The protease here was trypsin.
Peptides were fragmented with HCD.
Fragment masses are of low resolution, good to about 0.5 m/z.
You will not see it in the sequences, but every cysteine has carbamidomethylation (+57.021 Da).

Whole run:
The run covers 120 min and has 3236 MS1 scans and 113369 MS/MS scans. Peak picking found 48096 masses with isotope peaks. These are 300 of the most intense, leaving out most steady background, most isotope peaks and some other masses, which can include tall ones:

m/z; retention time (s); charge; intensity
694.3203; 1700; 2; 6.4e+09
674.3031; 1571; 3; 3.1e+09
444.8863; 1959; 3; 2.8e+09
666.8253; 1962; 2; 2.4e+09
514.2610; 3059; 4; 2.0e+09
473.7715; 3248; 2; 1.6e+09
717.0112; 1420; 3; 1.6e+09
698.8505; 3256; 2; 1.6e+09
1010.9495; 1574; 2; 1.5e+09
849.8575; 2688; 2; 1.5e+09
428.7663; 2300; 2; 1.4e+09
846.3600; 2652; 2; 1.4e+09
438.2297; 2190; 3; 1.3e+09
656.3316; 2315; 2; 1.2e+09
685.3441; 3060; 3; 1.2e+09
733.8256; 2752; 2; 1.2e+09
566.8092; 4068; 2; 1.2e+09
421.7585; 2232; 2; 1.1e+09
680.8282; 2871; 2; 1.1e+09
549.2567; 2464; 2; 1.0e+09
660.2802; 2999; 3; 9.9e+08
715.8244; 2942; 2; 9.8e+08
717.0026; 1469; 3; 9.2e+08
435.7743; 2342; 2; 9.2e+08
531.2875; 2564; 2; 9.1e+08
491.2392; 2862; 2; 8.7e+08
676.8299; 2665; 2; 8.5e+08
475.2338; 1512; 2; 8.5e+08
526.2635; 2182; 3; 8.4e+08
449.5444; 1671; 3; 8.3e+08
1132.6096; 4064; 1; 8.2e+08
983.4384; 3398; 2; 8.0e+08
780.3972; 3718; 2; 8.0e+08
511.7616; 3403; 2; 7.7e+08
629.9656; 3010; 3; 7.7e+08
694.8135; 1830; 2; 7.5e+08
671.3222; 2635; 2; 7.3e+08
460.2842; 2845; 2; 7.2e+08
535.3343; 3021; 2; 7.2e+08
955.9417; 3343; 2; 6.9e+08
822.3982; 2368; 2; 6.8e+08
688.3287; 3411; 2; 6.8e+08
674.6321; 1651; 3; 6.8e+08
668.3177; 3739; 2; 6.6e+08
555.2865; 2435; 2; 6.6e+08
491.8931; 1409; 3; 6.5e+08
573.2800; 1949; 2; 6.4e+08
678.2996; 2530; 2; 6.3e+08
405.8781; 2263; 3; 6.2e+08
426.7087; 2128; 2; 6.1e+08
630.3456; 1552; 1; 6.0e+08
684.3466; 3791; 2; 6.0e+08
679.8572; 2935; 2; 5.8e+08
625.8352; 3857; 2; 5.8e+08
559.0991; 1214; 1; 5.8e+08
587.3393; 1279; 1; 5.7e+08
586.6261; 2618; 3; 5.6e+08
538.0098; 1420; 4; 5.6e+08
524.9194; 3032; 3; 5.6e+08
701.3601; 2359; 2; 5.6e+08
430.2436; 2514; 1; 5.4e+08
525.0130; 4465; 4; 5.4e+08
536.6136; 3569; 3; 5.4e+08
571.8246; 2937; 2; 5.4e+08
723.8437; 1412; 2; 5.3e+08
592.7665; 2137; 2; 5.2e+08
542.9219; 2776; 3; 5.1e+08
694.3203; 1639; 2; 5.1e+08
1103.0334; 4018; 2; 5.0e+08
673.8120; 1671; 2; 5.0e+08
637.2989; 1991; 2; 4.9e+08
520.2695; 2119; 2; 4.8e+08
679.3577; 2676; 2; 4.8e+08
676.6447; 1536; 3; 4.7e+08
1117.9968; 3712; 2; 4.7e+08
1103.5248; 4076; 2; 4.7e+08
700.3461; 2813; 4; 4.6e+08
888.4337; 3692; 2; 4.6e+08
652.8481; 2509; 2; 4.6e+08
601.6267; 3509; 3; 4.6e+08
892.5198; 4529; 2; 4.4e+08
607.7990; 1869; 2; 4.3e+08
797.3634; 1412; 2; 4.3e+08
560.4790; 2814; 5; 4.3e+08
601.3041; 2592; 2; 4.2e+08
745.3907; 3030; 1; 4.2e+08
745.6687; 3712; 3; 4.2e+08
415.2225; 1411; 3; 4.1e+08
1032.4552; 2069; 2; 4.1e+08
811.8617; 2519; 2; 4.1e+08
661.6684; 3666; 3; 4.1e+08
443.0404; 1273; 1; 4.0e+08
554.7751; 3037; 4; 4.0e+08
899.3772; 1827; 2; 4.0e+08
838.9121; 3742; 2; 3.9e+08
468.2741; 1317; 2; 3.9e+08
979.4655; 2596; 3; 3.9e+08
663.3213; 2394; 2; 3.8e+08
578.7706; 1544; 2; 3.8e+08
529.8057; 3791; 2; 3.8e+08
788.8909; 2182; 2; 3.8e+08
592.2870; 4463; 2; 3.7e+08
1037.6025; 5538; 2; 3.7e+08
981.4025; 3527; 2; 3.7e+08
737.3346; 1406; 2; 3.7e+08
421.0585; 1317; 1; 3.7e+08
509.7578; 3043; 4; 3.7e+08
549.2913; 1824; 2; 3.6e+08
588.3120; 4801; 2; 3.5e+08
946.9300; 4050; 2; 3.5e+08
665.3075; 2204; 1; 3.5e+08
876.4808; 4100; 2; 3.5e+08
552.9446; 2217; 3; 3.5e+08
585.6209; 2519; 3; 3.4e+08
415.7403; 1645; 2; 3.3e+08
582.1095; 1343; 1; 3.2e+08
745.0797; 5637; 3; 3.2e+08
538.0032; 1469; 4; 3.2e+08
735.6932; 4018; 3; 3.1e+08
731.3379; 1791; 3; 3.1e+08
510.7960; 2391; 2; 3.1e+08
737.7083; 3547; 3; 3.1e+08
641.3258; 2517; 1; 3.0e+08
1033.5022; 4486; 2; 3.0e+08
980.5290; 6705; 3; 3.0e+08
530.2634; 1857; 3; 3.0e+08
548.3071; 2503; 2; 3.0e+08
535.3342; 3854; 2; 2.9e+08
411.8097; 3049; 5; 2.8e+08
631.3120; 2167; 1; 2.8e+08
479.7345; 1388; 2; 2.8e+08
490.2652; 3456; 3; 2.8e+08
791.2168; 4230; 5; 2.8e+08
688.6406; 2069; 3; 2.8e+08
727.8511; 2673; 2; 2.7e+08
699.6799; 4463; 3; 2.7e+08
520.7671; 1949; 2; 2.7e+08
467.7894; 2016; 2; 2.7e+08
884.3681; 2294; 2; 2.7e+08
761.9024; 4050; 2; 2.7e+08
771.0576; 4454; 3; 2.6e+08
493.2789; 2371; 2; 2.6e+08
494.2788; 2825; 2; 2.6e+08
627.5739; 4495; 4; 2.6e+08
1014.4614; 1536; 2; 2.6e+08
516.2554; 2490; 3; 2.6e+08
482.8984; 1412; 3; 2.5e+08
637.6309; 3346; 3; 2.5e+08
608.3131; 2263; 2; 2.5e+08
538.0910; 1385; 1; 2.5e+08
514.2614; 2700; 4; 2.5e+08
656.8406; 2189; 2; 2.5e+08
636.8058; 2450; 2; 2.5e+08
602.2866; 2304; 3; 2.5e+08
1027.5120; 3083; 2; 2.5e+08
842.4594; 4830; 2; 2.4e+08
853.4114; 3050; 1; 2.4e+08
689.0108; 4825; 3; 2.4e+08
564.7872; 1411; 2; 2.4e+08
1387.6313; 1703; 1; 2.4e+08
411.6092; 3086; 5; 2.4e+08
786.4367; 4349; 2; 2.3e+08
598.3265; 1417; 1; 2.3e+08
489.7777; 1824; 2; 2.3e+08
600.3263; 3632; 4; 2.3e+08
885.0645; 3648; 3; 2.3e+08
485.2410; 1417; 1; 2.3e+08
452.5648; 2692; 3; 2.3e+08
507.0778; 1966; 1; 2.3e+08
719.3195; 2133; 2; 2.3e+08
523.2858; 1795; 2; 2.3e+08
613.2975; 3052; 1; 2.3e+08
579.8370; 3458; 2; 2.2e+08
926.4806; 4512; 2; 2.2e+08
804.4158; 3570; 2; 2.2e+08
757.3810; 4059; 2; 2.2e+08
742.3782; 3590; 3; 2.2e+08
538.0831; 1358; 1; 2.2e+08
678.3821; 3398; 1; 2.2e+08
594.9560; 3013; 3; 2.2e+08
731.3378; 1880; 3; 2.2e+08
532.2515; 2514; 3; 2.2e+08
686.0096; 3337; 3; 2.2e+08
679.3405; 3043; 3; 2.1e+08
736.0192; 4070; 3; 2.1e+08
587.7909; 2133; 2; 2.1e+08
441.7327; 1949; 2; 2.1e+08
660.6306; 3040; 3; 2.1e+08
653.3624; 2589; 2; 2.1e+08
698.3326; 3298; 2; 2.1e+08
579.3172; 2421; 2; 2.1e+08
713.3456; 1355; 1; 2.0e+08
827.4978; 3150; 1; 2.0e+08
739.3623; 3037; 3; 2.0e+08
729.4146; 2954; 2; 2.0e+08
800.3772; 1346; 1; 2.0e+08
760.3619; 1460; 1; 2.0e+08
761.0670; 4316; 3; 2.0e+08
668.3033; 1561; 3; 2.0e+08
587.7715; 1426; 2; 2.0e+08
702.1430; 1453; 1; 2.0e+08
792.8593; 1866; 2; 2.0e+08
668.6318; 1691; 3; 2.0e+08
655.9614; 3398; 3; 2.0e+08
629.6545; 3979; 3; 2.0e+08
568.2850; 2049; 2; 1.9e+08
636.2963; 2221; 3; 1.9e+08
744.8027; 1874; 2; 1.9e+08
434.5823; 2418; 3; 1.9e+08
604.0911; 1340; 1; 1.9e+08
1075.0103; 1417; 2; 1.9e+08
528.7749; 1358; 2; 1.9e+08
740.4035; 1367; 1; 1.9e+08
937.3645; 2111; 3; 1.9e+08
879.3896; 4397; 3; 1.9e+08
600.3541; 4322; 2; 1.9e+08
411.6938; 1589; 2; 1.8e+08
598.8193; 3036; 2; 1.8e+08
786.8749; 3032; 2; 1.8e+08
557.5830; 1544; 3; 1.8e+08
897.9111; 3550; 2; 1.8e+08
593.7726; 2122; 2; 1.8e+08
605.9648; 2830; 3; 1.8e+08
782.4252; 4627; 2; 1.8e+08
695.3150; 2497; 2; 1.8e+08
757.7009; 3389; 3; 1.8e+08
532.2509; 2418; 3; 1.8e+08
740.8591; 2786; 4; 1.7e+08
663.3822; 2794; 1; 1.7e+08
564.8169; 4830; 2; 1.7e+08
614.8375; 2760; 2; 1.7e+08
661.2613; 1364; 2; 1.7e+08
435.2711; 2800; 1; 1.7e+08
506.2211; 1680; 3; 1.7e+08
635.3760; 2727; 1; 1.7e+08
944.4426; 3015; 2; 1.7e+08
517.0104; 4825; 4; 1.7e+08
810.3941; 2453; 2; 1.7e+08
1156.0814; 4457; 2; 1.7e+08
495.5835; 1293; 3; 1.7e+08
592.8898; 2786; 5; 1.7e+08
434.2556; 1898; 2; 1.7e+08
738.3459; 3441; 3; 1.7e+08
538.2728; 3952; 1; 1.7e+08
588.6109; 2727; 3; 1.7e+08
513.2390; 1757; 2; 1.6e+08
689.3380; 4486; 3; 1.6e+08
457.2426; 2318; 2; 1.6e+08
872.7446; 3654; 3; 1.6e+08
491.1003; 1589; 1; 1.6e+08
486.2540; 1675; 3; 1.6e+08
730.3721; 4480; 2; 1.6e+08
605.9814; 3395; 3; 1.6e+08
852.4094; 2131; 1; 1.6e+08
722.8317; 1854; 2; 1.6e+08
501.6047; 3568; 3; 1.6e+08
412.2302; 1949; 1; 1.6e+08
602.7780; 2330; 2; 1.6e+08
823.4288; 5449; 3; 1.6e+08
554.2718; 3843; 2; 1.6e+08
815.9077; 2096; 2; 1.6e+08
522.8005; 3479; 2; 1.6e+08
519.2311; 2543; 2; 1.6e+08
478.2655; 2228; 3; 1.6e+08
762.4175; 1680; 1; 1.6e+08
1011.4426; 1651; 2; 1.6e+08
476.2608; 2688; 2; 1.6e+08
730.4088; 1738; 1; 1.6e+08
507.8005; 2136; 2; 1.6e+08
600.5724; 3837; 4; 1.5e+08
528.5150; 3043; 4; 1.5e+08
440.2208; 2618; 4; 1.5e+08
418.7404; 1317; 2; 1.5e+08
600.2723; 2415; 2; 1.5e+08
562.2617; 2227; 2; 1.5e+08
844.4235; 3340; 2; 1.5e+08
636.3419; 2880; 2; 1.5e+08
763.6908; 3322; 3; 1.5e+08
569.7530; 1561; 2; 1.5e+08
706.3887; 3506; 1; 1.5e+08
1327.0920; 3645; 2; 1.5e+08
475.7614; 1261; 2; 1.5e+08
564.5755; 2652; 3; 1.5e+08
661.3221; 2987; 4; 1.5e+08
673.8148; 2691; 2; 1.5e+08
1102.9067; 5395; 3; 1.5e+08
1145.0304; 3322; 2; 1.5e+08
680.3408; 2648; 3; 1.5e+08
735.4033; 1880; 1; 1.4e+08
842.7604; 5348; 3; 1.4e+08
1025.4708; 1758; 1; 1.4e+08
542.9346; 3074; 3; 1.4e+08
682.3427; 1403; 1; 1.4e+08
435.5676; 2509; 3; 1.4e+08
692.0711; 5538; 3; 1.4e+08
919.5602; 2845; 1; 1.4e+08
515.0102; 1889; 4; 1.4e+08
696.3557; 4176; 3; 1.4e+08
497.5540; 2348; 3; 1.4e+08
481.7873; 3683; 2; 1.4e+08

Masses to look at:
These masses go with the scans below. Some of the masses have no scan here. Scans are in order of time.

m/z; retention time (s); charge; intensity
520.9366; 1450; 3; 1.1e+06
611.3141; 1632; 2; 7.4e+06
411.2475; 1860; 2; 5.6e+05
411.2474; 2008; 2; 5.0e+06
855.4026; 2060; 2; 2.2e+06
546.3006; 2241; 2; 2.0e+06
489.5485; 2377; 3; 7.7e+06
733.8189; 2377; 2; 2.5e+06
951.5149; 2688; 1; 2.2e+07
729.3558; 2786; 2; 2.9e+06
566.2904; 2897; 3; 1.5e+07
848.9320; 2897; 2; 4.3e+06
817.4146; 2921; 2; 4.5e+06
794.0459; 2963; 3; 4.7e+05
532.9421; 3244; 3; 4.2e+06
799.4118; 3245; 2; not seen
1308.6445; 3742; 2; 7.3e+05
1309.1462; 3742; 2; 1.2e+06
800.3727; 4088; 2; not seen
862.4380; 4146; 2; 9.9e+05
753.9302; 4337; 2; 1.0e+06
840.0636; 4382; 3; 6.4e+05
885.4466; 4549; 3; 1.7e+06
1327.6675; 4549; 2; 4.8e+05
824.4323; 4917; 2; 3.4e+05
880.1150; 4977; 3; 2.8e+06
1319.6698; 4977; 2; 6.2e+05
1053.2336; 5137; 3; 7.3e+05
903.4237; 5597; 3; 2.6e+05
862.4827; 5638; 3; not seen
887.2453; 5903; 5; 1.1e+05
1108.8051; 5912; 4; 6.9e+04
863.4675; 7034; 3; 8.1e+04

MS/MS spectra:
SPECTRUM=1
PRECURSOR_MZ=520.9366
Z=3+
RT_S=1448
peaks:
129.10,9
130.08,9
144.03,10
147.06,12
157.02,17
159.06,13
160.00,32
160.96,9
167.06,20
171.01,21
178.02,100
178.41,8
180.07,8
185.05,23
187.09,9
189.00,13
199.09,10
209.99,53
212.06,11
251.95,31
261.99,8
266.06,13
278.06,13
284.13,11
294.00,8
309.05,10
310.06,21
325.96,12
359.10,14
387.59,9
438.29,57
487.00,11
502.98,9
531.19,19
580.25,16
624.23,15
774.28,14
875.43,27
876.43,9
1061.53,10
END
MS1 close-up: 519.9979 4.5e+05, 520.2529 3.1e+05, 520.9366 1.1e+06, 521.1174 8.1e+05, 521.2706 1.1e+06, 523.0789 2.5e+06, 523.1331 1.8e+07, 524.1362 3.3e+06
Top hit: ESPSVSVTGHAAPGHK [high, 90%]
Annotation:
* 438.29 = y4 or y9^2+
* 875.43 = y9
* 531.19 = y11^2+
* 580.25 = y6
* 624.23 = y13^2+
* 359.10 = y7^2+
* 774.28 = y8
* 266.06 = y2-18
* 189.00 = a2
* 147.06 = y1
* 284.13 = y2
* 199.09 = b2-18
* 1061.53 = y11
* 876.43 = y9 M+1
* 129.10 = y1-18
* 387.59 = y8^2+ or y12^3+

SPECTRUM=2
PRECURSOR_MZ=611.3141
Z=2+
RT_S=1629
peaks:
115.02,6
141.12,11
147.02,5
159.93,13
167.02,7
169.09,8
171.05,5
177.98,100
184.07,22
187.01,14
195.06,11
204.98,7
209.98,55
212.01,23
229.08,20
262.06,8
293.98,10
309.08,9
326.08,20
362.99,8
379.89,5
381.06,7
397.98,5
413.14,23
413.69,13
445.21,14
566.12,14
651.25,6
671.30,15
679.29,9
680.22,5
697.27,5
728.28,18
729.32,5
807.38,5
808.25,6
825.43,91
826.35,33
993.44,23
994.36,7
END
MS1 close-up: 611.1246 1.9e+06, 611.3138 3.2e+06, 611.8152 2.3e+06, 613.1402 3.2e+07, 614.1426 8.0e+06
Top hit: NNPAPGPEGQLK [very high, 99%]
Annotation:
* 825.43 = y8
* 826.35 = y8 M+1
* 413.14 = y8^2+
* 993.44 = y10
* 212.01 = b2-17
* 229.08 = b2
* 326.08 = b3
* 728.28 = y7
* 671.30 = y6
* 445.21 = y4
* 309.08 = b3-17
* 994.36 = y10 M+1
* 729.32 = y7 M+1
* 147.02 = y1
* 807.38 = y8-18

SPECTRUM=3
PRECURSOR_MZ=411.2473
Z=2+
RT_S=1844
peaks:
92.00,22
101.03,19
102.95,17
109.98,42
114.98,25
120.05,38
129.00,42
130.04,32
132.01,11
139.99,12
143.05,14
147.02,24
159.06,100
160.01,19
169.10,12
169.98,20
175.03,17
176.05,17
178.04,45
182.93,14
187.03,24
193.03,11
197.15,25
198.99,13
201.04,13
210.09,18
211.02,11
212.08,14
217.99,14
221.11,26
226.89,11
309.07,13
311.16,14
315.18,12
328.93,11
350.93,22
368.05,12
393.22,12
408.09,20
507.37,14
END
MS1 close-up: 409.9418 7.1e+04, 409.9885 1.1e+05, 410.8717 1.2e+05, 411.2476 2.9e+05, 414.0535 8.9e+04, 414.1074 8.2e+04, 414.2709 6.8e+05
Top hit: PPNVVPAK [moderate, 75%]
Annotation:
* 129.00 = y1-18
* 147.02 = y1
* 408.09 = b4
* 507.37 = b5
* 217.99 = y2
* 309.07 = b3
* 201.04 = y2-17
* 315.18 = y3

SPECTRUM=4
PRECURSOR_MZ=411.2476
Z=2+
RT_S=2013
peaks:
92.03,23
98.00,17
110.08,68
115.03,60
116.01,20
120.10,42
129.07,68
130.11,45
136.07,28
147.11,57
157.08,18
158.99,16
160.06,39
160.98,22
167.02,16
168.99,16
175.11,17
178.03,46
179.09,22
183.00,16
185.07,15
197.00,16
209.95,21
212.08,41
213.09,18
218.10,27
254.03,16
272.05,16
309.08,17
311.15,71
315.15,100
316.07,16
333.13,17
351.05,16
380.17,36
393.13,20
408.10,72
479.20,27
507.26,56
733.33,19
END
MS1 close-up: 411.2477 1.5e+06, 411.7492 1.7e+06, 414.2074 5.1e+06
Top hit: PPNVVPAK [very high, 99%]
Annotation:
* 315.15 = y3
* 408.10 = b4
* 129.07 = y1-18
* 147.11 = y1
* 507.26 = b5
* 218.10 = y2
* 309.08 = b3
* 167.02 = a2

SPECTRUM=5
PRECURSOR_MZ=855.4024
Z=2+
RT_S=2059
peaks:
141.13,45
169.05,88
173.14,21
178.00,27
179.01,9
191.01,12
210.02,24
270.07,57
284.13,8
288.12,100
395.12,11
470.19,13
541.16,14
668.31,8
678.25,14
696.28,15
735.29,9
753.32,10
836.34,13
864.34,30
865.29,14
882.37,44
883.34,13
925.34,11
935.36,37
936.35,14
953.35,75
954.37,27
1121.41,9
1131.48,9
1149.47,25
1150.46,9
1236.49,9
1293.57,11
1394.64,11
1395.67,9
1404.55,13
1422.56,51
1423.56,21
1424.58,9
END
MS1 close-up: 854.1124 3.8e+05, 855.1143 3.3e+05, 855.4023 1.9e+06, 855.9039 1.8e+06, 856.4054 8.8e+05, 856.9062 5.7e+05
Top hit: ESGALTHGEAPVSGEPAT [very high, 99%]
Annotation:
* 288.12 = y3
* 953.35 = b10
* 270.07 = y3-18
* 1422.56 = b15
* 882.37 = b9
* 935.36 = b10-18
* 864.34 = b9-18
* 954.37 = b10 M+1
* 1149.47 = b12
* 1423.56 = b15 M+1
* 696.28 = b7
* 678.25 = b7-18
* 865.29 = b9-18 M+1
* 541.16 = b6-18
* 936.35 = b10-18 M+1
* 1404.55 = b15-18
* 883.34 = b9 M+1
* 191.01 = y2
* 1293.57 = b14
* 925.34 = a10
* 753.32 = b8
* 1150.46 = b12 M+1
* 735.29 = b8-18
* 1236.49 = b13
* 1131.48 = b12-18
* 668.31 = a7

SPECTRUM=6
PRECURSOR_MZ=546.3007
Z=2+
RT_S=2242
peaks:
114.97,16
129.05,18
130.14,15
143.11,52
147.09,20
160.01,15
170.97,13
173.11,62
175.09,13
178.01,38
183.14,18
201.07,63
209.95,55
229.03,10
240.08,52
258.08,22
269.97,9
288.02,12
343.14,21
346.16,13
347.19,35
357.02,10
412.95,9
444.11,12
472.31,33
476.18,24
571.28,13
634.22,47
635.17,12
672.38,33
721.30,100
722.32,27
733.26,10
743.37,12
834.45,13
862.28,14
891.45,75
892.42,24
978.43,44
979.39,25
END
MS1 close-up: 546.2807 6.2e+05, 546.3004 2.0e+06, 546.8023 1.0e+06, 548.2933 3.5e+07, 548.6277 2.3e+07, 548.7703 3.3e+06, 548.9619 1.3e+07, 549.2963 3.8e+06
Top hit: LSGISSAESLK [very high, 99%]
Annotation:
* 721.30 = y7
* 891.45 = y9
* 201.07 = b2
* 173.11 = a2
* 240.08 = b3-18
* 634.22 = y6
* 978.43 = y10
* 347.19 = y3
* 722.32 = y7 M+1
* 979.39 = y10 M+1
* 892.42 = y9 M+1
* 476.18 = y4
* 258.08 = b3
* 343.14 = a4
* 147.09 = y1
* 129.05 = y1-18
* 183.14 = b2-18
* 834.45 = y8
* 635.17 = y6 M+1

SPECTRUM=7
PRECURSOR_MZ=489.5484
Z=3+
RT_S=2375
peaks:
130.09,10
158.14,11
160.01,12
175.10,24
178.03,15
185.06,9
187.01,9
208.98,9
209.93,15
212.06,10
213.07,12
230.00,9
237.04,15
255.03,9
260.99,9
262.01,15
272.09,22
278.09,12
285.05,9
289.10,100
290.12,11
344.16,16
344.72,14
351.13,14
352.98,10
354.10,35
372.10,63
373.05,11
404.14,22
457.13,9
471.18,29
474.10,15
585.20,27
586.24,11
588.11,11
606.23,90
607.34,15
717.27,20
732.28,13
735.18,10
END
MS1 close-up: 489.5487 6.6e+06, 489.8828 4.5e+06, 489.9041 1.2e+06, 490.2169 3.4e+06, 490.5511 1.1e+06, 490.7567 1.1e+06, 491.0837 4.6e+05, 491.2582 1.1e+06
Top hit: SFHVNFEDSDNR [very high, 99%]
Annotation:
* 289.10 = y2
* 606.23 = y5
* 372.10 = b3
* 354.10 = b3-18
* 471.18 = b4
* 585.20 = b5
* 175.10 = y1
* 404.14 = y3
* 272.09 = y2-17
* 344.16 = a3
* 607.34 = y5 M+1
* 474.10 = y4-17
* 732.28 = b6
* 373.05 = b3 M+1
* 586.24 = b5 M+1
* 735.18 = y6

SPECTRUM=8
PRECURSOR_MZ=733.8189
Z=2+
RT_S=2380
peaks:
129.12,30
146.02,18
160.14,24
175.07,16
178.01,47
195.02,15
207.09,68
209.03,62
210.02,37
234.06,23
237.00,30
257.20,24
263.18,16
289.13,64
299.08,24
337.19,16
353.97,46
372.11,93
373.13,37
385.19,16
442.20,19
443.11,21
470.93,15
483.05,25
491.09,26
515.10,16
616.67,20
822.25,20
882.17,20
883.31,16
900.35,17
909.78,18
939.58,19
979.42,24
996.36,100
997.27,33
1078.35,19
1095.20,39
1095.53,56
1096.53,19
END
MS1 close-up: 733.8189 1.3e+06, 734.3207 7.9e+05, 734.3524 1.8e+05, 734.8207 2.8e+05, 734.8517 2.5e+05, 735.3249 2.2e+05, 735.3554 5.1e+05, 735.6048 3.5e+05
The same neutral mass as scan 7, at another charge and at about the same time. The peaks in common include that scan's b3, y1 and y2.
Top hit: SFHVNFEDSDNR [very high, 99%]
Annotation:
* 996.36 = y8
* 372.11 = b3
* 207.09 = a2
* 289.13 = y2
* 1095.53 = y9
* 353.97 = b3-18
* 997.27 = y8 M+1
* 491.09 = y4
* 979.42 = y8-17
* 443.11 = a4
* 882.17 = y7
* 616.67 = y10^2+
* 1078.35 = y9-17
* 1096.53 = y9 M+1
* 175.07 = y1

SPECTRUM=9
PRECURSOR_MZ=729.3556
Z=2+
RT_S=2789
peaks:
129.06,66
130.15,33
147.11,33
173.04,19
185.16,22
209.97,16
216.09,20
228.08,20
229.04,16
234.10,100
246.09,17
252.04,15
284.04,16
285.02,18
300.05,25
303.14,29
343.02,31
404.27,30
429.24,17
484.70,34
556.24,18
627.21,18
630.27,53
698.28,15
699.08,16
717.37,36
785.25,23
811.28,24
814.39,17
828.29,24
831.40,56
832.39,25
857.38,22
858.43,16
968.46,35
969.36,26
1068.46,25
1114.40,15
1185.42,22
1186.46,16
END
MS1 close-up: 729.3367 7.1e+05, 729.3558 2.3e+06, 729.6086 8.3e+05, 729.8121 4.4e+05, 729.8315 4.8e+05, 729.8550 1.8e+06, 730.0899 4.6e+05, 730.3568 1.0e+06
Top hit: (carb)-ALDFHNSPEGISK [moderate, 80%]
Annotation:
* 234.10 = y2
* 129.06 = y1-18
* 831.40 = y8
* 630.27 = y6
* 717.37 = y7
* 968.46 = y9
* 484.70 = y9^2+
* 147.11 = y1
* 343.02 = b3
* 404.27 = y4
* 969.36 = y9 M+1
* 832.39 = y8 M+1
* 811.28 = b7-17
* 828.29 = b7
* 216.09 = y2-18
* 228.08 = b2
* 556.24 = b10^2+
* 627.21 = b5
* 814.39 = y8-17
* 209.97 = b2-18

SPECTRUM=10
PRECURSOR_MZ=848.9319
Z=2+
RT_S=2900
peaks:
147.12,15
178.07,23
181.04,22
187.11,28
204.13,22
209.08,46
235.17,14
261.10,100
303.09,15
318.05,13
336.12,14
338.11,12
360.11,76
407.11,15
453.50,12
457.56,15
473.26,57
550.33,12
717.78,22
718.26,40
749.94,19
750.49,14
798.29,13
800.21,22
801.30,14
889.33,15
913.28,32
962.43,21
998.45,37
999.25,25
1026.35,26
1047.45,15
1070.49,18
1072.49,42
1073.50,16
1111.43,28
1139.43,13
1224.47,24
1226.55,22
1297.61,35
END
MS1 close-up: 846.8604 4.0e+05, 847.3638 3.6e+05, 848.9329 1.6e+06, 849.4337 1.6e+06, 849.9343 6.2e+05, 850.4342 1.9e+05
Top hit: TPHAEDM(ox)AELIIVGGK [very high, 99%]
Annotation:
* 261.10 = y3
* 360.11 = y4
* 473.26 = y5
* 998.45 = b9
* 187.11 = y2-17
* 1111.43 = b10
* 999.25 = b9 M+1
* 1224.47 = b11
* 204.13 = y2
* 181.04 = b2-18
* 749.94 = y14^2+
* 407.11 = b4
* 147.12 = y1
* 336.12 = b3
* 798.29 = b7
* 318.05 = b3-18

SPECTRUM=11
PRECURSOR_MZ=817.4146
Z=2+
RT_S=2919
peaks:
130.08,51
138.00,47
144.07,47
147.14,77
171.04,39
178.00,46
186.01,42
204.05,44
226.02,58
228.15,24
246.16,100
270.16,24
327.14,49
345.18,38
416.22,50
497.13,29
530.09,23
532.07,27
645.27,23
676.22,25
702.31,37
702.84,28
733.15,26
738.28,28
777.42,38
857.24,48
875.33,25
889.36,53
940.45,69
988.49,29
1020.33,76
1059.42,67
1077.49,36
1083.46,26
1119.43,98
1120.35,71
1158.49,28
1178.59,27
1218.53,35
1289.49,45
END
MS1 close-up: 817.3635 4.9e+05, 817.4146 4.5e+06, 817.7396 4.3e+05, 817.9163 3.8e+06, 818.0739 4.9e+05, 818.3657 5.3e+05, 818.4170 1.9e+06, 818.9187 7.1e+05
Top hit: DDPQTHYYVVAVVK [very high, 99%]
Annotation:
* 246.16 = y2
* 1119.43 = b9
* 147.14 = y1
* 1020.33 = b8
* 1120.35 = b9 M+1
* 940.45 = y8
* 416.22 = y4
* 327.14 = y3-18
* 857.24 = b7
* 1289.49 = b11
* 777.42 = y7
* 345.18 = y3
* 702.31 = y12^2+
* 1077.49 = y9
* 1218.53 = b10
* 1178.59 = y10
* 676.22 = b6-18
* 228.15 = y2-18
* 645.27 = b11^2+ or y11-18^2+

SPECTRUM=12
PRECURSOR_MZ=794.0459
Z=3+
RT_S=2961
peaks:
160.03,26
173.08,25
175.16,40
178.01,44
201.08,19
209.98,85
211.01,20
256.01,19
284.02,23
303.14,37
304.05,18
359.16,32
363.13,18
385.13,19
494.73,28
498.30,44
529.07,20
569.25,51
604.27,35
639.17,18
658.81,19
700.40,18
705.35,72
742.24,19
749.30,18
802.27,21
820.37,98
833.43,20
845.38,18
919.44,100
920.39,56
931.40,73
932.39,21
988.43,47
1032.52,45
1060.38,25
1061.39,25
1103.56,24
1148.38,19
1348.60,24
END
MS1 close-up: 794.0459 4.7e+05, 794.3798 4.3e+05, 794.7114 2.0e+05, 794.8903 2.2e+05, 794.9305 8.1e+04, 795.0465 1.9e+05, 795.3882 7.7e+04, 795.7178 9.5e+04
Top hit: REVIACSDGCEAIVDTGTSAIR [very high, 99%]
Annotation:
* 919.44 = y9
* 820.37 = y8
* 931.40 = b8
* 705.35 = y7
* 920.39 = y9 M+1
* 569.25 = b5
* 988.43 = b9
* 1032.52 = y10
* 498.30 = b4
* 175.16 = y1
* 303.14 = y6^2+
* 604.27 = y6
* 359.16 = y3
* 494.73 = b9^2+
* 1103.56 = y11 or b21^2+
* 1348.60 = b12
* 932.39 = b8 M+1
* 802.27 = y8-18
* 385.13 = b3
* 1148.38 = b10
* 639.17 = b11^2+

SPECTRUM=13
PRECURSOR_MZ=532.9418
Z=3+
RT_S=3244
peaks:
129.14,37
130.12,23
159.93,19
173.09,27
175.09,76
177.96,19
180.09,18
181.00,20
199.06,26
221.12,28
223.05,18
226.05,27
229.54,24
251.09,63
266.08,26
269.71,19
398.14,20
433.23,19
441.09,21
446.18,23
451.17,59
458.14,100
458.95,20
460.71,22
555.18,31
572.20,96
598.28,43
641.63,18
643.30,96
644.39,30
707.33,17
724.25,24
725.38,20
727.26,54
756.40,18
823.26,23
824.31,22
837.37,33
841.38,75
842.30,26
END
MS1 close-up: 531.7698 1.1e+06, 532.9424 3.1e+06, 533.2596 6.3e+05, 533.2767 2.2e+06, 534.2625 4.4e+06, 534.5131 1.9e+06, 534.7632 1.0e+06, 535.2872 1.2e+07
Top hit: HLTVFENLANPADR [very high, 99%]
Annotation:
* 458.14 = y4
* 643.30 = y6
* 572.20 = y5
* 175.09 = y1
* 841.38 = b7
* 251.09 = b2
* 451.17 = b4
* 727.26 = b6
* 598.28 = b5
* 555.18 = y5-17
* 644.39 = y6 M+1
* 226.05 = b4^2+
* 842.30 = b7 M+1
* 229.54 = y4^2+
* 181.00 = y3^2+
* 458.95 = y4 M+1
* 433.23 = b4-18
* 223.05 = a2
* 756.40 = y7

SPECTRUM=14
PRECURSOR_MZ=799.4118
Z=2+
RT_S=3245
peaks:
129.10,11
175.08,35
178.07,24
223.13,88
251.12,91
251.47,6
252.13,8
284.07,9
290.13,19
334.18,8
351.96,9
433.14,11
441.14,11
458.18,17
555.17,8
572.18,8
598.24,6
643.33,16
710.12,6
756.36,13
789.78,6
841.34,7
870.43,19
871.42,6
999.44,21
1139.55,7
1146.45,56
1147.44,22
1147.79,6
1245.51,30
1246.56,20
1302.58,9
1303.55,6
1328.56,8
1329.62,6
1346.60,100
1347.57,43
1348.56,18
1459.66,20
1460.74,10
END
Top hit: HLTVFENLANPADR via the M+1 peak [very high, 99%]
Annotation:
* 1346.60 = y12
* 251.12 = b2
* 223.13 = a2
* 1146.45 = y10
* 1347.57 = y12 M+1
* 175.08 = y1
* 1245.51 = y11
* 1147.44 = y10 M+1
* 999.44 = y9
* 1459.66 = y13
* 1246.56 = y11 M+1
* 290.13 = y2
* 870.43 = y8
* 458.18 = y4
* 643.33 = y6
* 756.36 = y7
* 441.14 = y4-17
* 433.14 = b4-18
* 1460.74 = y13 M+1
* 351.96 = b3
* 572.18 = y5
* 334.18 = b3-18
* 555.17 = y5-17
* 1328.56 = y12-18
* 1139.55 = b10
* 841.34 = b7
* 598.24 = b5
* 871.42 = y8 M+1
* 789.78 = precursor-18^2+

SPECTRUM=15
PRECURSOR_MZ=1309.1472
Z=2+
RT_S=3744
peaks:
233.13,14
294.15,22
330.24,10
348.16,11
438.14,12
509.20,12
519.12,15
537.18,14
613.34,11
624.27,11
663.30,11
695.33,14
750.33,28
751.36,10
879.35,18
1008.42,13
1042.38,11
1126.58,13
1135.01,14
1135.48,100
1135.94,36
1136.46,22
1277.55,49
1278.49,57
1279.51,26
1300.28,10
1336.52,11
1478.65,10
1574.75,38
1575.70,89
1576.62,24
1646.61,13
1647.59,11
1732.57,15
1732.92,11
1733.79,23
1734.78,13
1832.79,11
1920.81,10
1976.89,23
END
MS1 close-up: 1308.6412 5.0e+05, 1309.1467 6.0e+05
Top hit: YPSPPVGSVSAPSLPTAEESPEYVR via the M+1 peak [high, 90%]
Annotation:
* 1135.48 = y22^2+
* 1277.55 = y11
* 1574.75 = y14
* 750.33 = y6
* 879.35 = y7
* 233.13 = a2
* 1008.42 = y8
* 1042.38 = b11
* 663.30 = y5
* 348.16 = b3
* 1732.92 = y16
* 613.34 = a6
* 624.27 = b6-17
* 751.36 = y6 M+1
* 330.24 = b3-18

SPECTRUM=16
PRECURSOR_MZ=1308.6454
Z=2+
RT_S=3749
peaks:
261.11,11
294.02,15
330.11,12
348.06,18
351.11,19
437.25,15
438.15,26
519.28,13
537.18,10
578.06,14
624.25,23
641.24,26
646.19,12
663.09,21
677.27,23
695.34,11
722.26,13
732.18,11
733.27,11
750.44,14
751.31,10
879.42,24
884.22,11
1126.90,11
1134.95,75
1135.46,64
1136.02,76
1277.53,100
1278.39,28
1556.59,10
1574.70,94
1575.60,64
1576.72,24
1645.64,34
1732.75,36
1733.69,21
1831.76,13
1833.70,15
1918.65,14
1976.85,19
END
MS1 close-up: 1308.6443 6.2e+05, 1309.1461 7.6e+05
Top hit: YPSPPVGSVSAPSLPTAEESPEYVR [very high, 99%]
Annotation:
* 1277.53 = y11
* 1574.70 = y14
* 1134.95 = y22^2+
* 1575.60 = y14 M+1
* 1732.75 = y16
* 1645.64 = y15
* 1278.39 = y11 M+1
* 641.24 = b6
* 879.42 = y7
* 624.25 = b6-17
* 1733.69 = y16 M+1
* 663.09 = y5
* 348.06 = b3
* 437.25 = y3
* 750.44 = y6
* 1831.76 = y17
* 646.19 = y5-17
* 330.11 = b3-18
* 261.11 = b2
* 884.22 = b9
* 1556.59 = y14-18

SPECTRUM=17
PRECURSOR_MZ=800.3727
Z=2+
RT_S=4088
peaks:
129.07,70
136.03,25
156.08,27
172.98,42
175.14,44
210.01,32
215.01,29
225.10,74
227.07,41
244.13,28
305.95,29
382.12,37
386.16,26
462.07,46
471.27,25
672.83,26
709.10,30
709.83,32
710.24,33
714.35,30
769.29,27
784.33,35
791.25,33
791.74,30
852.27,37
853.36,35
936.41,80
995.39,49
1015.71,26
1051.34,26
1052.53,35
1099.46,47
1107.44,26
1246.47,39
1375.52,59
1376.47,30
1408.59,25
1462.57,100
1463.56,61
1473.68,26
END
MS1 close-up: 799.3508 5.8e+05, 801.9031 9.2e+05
Top hit: HSEFYNLFNCLR [very high, 99%]
Annotation:
* 1462.57 = y11
* 936.41 = y7
* 225.10 = b2
* 1463.56 = y11 M+1
* 1375.52 = y10
* 1099.46 = y8
* 175.14 = y1
* 1246.47 = y9
* 791.25 = precursor-18^2+
* 709.10 = y5
* 1376.47 = y10 M+1
* 136.03 = imm. Y
* 1408.59 = b11-17

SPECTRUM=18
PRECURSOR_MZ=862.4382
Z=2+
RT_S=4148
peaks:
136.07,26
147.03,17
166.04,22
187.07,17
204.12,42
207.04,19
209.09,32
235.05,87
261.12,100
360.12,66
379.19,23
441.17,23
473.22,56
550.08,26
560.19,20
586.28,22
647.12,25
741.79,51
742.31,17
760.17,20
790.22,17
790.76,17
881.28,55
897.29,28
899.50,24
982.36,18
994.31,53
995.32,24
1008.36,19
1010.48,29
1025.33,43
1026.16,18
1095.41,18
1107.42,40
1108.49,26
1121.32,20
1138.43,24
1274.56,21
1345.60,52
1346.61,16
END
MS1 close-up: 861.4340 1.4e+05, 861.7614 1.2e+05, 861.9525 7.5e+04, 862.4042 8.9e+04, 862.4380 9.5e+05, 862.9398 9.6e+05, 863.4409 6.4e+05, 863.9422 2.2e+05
Compared with scan 10, this peptide measures about 27.01 Da heavier. Shared peaks include scan 10's y1, y2, y3, y4 and y5. Shifted by that mass: scan 10's b9 to 1025.33, b10 to 1138.43.
Top hit: (carb)-TPHAEDMAELIIVGGK [moderate, 75%]
Annotation:
* 261.12 = y3
* 360.12 = y4
* 473.22 = y5
* 1345.60 = y13
* 741.79 = y14^2+
* 1025.33 = b9
* 204.12 = y2
* 899.50 = y9
* 1138.43 = b10
* 379.19 = b3
* 586.28 = y6
* 1274.56 = y12
* 1026.16 = b9 M+1
* 187.07 = y2-17
* 147.03 = y1
* 790.22 = y15^2+

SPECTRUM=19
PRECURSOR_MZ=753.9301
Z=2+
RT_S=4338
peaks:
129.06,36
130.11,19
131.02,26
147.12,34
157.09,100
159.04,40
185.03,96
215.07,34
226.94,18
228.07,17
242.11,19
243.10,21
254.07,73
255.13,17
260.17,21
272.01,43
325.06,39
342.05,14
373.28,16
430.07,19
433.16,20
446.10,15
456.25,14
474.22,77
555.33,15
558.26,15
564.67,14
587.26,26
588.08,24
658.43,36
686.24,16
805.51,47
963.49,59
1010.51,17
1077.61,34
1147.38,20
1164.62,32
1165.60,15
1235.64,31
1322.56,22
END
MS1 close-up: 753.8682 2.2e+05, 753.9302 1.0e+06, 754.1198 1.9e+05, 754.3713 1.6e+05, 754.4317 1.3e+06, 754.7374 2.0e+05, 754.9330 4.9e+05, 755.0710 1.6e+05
Top hit: ALSASNGTFALTLLK [very high, 99%]
Annotation:
* 157.09 = a2
* 185.03 = b2
* 474.22 = y4
* 254.07 = b3-18
* 963.49 = y9
* 805.51 = y7
* 272.01 = b3
* 325.06 = b4-18
* 658.43 = y6
* 129.06 = y1-18
* 1077.61 = y10
* 147.12 = y1
* 1164.62 = y11
* 1235.64 = y12
* 587.26 = y5
* 1322.56 = y13
* 260.17 = y2
* 243.10 = y2-17
* 430.07 = b5
* 242.11 = y2-18
* 373.28 = y3
* 1165.60 = y11 M+1
* 456.25 = y4-18

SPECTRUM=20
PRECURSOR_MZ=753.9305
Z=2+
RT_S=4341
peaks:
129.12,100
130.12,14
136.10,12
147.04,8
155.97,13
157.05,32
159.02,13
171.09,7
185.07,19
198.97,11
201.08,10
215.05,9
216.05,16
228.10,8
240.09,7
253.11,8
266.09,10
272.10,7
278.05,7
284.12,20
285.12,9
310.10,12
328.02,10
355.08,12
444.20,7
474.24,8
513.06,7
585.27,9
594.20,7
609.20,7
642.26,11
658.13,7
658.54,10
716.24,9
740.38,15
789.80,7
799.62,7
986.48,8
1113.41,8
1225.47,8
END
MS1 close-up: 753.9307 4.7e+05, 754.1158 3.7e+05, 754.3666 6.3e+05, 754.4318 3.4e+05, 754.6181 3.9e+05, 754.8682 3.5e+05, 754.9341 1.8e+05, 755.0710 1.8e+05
Same precursor as scan 19 and at about the same time. Shared peaks include that scan's b2, b3, y1, y4 and y6.
Top hit: ALSASNGTFALTLLK [high, 85%]
Annotation:
* 129.12 = y1-18
* 157.05 = a2
* 185.07 = b2
* 658.54 = y6
* 147.04 = y1
* 474.24 = y4
* 272.10 = b3

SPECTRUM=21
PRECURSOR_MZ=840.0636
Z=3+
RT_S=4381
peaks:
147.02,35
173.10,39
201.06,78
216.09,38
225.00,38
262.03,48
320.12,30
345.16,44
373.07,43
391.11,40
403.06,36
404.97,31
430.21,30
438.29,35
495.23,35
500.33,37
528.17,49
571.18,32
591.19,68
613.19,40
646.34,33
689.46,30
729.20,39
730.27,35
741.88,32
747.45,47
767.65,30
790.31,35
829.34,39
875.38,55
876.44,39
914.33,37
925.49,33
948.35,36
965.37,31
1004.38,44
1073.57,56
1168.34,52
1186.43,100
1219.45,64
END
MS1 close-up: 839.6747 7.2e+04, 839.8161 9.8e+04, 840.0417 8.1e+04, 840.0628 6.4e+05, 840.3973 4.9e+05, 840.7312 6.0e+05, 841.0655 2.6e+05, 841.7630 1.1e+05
Top hit: (carb)-LQKEM(ox)EGLSQQYEEKAAAYDK [very low, 25%]
Annotation:
* 1186.43 = b20^2+
* 875.38 = b7
* 262.03 = y2
* 345.16 = b5^2+
* 876.44 = b7 M+1
* 147.02 = y1
* 438.29 = b7^2+
* 689.46 = b5

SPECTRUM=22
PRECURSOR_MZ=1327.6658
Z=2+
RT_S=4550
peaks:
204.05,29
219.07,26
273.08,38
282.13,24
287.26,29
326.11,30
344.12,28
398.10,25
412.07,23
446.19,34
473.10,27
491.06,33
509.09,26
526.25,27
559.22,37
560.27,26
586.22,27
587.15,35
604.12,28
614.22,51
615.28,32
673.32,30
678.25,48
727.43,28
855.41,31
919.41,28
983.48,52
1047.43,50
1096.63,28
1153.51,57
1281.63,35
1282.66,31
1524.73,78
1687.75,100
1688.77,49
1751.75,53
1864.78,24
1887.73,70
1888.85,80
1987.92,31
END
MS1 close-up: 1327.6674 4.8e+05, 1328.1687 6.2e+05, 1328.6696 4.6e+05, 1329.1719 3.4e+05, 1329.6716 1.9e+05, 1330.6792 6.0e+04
Top hit: GSQAFLVSIYNEQGIQQIGLEM(ox)GR [high, 90%]
Annotation:
* 1751.75 = y15
* 1047.43 = y9
* 678.25 = y6
* 273.08 = b3
* 587.15 = b6-17
* 491.06 = b5
* 673.32 = y12^2+
* 326.11 = b4-18
* 604.12 = b6 or y5-17
* 919.41 = y8
* 344.12 = b4
* 586.22 = b6-18
* 473.10 = b5-18
* 1864.78 = y16

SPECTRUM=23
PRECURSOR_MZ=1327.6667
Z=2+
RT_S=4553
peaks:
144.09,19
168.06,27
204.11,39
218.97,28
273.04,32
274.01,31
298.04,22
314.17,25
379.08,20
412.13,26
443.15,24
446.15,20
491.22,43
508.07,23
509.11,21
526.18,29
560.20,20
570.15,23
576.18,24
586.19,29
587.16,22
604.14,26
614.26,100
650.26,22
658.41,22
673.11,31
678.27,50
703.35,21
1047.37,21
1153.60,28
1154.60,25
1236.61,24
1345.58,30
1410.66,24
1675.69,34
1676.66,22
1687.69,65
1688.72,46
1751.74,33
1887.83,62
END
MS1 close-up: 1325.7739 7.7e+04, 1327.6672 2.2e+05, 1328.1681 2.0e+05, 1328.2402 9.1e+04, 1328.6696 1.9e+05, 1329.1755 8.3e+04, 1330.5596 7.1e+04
Same precursor as scan 22 and at about the same time. Shared peaks include that scan's b3, b5, y6, y9, y12^2+ and y15.
Top hit: GSQAFLVSIYNEQGIQQIGLEM(ox)GR [high, 90%]
Annotation:
* 678.27 = y6
* 491.22 = b5
* 1751.74 = y15
* 273.04 = b3
* 673.11 = y12^2+
* 1345.58 = y12
* 586.19 = b6-18
* 604.14 = b6
* 576.18 = a6
* 508.07 = y4
* 703.35 = b7
* 1047.37 = y9
* 379.08 = y3

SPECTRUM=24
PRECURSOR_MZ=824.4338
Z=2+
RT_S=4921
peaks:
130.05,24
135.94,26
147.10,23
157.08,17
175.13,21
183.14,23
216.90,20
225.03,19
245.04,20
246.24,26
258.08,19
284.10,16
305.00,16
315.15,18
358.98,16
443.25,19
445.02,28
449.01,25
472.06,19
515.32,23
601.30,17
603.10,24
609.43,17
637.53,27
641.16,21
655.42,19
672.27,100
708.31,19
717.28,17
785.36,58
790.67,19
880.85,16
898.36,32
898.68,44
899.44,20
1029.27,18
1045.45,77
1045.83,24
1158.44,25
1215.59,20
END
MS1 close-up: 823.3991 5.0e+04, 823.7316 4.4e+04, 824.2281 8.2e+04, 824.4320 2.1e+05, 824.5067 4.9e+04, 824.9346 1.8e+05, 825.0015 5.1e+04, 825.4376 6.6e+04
Top hit: DETSGLFLLPLSEAR [very high, 99%]
Annotation:
* 672.27 = y6
* 1045.45 = y9
* 785.36 = y7
* 898.68 = y8
* 445.02 = y4-17
* 246.24 = y2
* 1158.44 = y10
* 603.10 = b6
* 175.13 = y1
* 1215.59 = y11
* 216.90 = a2
* 245.04 = b2
* 472.06 = b5-18
* 157.08 = y1-18

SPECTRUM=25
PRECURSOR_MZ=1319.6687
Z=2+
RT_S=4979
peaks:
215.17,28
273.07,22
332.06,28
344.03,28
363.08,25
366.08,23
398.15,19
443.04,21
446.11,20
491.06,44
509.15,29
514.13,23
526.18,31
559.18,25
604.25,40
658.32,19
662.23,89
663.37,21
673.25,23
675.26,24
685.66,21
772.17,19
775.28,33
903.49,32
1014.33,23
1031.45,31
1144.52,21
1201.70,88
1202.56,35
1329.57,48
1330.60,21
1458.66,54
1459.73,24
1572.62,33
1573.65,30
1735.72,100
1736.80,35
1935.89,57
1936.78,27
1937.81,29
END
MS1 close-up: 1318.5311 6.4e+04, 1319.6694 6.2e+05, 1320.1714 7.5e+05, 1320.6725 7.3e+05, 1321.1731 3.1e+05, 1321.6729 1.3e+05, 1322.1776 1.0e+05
Relative to scan 22, this peptide measures about 15.99 Da lighter. Recurring here: that scan's b3, b4 and b5. Shifted by that mass: scan 22's y6 to 662.23, y9 to 1031.45, y15 to 1735.72.
Top hit: GSQAFLVSIYNEQGIQQIGLEMGR [very high, 99%]
Annotation:
* 1735.72 = y15
* 662.23 = y6
* 1201.70 = y11
* 1935.89 = y17
* 1458.66 = y13
* 1329.57 = y12
* 491.06 = b5
* 604.25 = b6
* 1736.80 = y15 M+1
* 1202.56 = y11 M+1
* 775.28 = y7
* 1572.62 = y14
* 903.49 = b9 or y8
* 1031.45 = y9
* 1573.65 = y14 M+1
* 344.03 = b4
* 1936.78 = y17 M+1
* 363.08 = y3
* 1459.73 = y13 M+1
* 675.26 = a7
* 1014.33 = y9-17
* 273.07 = b3
* 1144.52 = y10
* 1330.60 = y12 M+1
* 663.37 = y6 M+1
* 772.17 = b8-18

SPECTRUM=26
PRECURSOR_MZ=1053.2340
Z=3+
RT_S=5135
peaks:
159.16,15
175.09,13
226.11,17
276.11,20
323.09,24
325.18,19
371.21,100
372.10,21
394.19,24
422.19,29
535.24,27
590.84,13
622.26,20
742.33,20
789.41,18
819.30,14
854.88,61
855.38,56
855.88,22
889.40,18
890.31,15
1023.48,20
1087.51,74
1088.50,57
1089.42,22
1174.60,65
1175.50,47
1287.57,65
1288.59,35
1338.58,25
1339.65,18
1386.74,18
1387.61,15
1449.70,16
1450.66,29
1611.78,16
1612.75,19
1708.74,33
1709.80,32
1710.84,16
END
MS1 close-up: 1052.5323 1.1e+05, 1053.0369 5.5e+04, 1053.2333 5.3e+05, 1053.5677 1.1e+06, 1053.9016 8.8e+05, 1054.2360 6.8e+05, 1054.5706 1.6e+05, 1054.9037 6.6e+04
Top hit: SVFKPFIFGVGAAQPPQVLSPTFGAQDPVR [high, 90%]
Annotation:
* 371.21 = y3
* 1087.51 = y10
* 1174.60 = y11
* 1287.57 = y12
* 854.88 = y16^2+
* 1088.50 = y10 M+1
* 1175.50 = y11 M+1
* 1288.59 = y12 M+1
* 1708.74 = y16
* 1709.80 = y16 M+1
* 372.10 = y3 M+1
* 742.33 = y7
* 1023.48 = b9
* 1612.75 = y15 M+1
* 889.40 = y8
* 1386.74 = y13
* 1449.70 = b14
* 1611.78 = y15
* 159.16 = a2
* 1387.61 = y13 M+1
* 819.30 = b7
* 175.09 = y1

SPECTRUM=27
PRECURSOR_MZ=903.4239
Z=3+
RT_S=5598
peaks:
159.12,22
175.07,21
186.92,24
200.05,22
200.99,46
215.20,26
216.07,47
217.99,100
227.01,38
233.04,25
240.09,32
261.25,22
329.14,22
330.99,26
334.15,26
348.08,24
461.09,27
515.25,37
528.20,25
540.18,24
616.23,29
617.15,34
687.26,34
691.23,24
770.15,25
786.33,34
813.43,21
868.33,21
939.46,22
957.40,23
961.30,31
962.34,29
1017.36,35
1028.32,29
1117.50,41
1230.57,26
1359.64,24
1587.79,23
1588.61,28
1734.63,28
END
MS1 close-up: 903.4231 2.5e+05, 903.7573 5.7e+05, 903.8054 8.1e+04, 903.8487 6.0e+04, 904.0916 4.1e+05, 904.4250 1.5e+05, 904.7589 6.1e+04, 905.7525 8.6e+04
Top hit: GCLESQLSVFLDEICHETELSNK [very high, 99%]
Annotation:
* 217.99 = b2
* 1117.50 = y9
* 1017.36 = y17^2+
* 961.30 = y16^2+
* 616.23 = y10^2+
* 1734.63 = y14
* 1588.61 = y13 M+1
* 461.09 = y4
* 1230.57 = y10
* 330.99 = b3
* 770.15 = b7-18
* 691.23 = y6
* 1359.64 = y11
* 348.08 = y3
* 957.40 = y8
* 1587.79 = y13
* 200.05 = b2-18
* 939.46 = y8-18
* 261.25 = y2
* 868.33 = y14^2+

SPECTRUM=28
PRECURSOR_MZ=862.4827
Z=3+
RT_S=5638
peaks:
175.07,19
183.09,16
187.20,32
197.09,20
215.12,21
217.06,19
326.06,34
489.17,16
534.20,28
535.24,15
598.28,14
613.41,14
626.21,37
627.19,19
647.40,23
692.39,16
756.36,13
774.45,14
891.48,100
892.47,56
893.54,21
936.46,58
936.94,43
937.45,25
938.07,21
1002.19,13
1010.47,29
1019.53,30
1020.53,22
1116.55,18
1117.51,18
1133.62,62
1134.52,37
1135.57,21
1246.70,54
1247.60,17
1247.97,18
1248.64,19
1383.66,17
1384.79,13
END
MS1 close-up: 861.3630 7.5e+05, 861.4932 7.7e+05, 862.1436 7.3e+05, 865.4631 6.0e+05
Top hit: PVRLTFPLDYHLNQPFLFVLR [very high, 99%]
Annotation:
* 891.48 = y7
* 1133.62 = y9
* 936.46 = y15^2+
* 892.47 = y7 M+1
* 1246.70 = y10
* 1134.52 = y9 M+1
* 1019.53 = y8
* 1010.47 = y16^2+
* 534.20 = y4
* 647.40 = y5
* 1020.53 = y8 M+1
* 197.09 = b2
* 175.07 = y1
* 1116.55 = y9-17
* 1247.60 = y10 M+1
* 1383.66 = y11
* 692.39 = y11^2+
* 598.28 = b15^3+
* 1384.79 = y11 M+1

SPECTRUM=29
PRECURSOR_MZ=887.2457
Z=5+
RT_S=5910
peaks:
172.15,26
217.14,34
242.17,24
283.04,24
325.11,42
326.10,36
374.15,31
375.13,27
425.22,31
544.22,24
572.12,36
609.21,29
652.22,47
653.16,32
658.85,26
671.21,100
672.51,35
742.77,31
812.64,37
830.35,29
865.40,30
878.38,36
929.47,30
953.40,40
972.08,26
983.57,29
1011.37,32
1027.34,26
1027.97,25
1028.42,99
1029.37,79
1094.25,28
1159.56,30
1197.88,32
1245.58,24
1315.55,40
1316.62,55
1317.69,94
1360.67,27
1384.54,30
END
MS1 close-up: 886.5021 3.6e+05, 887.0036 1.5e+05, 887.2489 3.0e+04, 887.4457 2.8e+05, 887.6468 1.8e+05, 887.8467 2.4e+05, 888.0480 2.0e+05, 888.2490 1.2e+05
Top hit: HTDAFVPGQPFELQFLVLENEYQVFVNNKPICQFAHR [high, 90%]
Annotation:
* 671.21 = b6
* 1028.42 = y8
* 1029.37 = y8 M+1
* 953.40 = b9
* 572.12 = b5
* 425.22 = b4
* 929.47 = y15^2+
* 1384.54 = y11
* 865.40 = y14^2+
* 830.35 = y20-18^3+ or y20-17^3+
* 1360.67 = y34^3+
* 544.22 = a5

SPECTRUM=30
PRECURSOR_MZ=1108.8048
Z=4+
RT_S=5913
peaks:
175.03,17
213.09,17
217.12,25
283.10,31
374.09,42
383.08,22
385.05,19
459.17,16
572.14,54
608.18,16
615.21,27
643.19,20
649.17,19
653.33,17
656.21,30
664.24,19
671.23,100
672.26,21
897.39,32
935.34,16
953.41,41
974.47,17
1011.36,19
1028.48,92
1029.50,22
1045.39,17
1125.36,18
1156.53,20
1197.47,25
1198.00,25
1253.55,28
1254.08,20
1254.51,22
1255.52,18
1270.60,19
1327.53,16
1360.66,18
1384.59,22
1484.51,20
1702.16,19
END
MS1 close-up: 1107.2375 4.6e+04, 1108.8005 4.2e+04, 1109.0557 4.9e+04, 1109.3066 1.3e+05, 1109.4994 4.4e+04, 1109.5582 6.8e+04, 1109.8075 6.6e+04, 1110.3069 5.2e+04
Same neutral mass as scan 29, at another charge and at about the same time. The peaks in common include that scan's b5, b6, b9, y8, y11 and y34^3+.
Top hit: HTDAFVPGQPFELQFLVLENEYQVFVNNKPICQFAHR [high, 90%]
Annotation:
* 671.23 = b6
* 1028.48 = y8
* 572.14 = b5
* 953.41 = b9
* 1198.00 = b21-17^2+ or b21-18^2+
* 383.08 = y3
* 1029.50 = y8 M+1
* 1384.59 = y11
* 672.26 = b6 M+1
* 1156.53 = y9
* 1254.08 = y20^2+
* 1270.60 = y10
* 385.05 = b7^2+
* 664.24 = b12^2+
* 1360.66 = y34^3+
* 175.03 = y1
* 213.09 = b4^2+
* 653.33 = b6-18
* 935.34 = b9-18

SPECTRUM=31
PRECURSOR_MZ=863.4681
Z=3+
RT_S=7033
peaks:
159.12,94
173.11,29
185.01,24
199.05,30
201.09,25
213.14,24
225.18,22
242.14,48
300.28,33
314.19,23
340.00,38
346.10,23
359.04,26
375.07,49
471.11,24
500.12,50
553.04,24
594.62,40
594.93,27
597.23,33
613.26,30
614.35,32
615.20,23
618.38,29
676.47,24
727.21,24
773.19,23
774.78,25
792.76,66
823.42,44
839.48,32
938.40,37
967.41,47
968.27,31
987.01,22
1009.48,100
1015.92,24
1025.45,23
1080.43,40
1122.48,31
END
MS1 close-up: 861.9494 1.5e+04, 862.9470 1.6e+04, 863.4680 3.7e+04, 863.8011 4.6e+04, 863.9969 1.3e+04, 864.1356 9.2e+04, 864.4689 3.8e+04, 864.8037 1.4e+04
Top hit: LKPELAGEELWSLLADFTTVVEK [high, 90%]
Annotation:
* 1009.48 = y9
* 159.12 = imm. W
* 375.07 = y3
* 242.14 = b2
* 967.41 = b9
* 823.42 = y7
* 1080.43 = b10
* 938.40 = y8
* 1122.48 = y10
* 968.27 = b9 M+1
* 618.38 = y11^2+
* 676.47 = y6
* 225.18 = b2-17

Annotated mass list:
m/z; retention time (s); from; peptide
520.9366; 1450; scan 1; ESPSVSVTGHAAPGHK
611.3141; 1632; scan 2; NNPAPGPEGQLK
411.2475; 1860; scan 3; PPNVVPAK (uncertain)
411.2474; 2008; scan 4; PPNVVPAK
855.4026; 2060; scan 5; ESGALTHGEAPVSGEPAT
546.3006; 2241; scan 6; LSGISSAESLK
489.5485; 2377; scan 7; SFHVNFEDSDNR
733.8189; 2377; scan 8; SFHVNFEDSDNR
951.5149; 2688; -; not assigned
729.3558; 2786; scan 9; (carb)-ALDFHNSPEGISK (uncertain)
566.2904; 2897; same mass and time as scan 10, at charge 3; TPHAEDM(ox)AELIIVGGK
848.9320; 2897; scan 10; TPHAEDM(ox)AELIIVGGK
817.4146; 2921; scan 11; DDPQTHYYVVAVVK
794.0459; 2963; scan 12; REVIACSDGCEAIVDTGTSAIR
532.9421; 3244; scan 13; HLTVFENLANPADR
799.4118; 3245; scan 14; HLTVFENLANPADR via the M+1 peak
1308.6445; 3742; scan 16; YPSPPVGSVSAPSLPTAEESPEYVR
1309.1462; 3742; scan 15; YPSPPVGSVSAPSLPTAEESPEYVR via the M+1 peak
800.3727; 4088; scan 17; HSEFYNLFNCLR
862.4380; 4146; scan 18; (carb)-TPHAEDMAELIIVGGK (uncertain)
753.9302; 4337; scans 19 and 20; ALSASNGTFALTLLK
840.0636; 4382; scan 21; (carb)-LQKEM(ox)EGLSQQYEEKAAAYDK (only a guess)
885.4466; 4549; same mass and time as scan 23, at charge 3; GSQAFLVSIYNEQGIQQIGLEM(ox)GR
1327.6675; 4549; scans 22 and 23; GSQAFLVSIYNEQGIQQIGLEM(ox)GR
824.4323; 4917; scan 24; DETSGLFLLPLSEAR
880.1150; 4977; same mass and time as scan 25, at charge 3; GSQAFLVSIYNEQGIQQIGLEMGR
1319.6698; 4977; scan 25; GSQAFLVSIYNEQGIQQIGLEMGR
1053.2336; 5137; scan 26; SVFKPFIFGVGAAQPPQVLSPTFGAQDPVR
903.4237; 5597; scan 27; GCLESQLSVFLDEICHETELSNK
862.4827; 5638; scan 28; PVRLTFPLDYHLNQPFLFVLR
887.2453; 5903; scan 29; HTDAFVPGQPFELQFLVLENEYQVFVNNKPICQFAHR
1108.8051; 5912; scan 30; HTDAFVPGQPFELQFLVLENEYQVFVNNKPICQFAHR
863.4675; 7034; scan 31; LKPELAGEELWSLLADFTTVVEK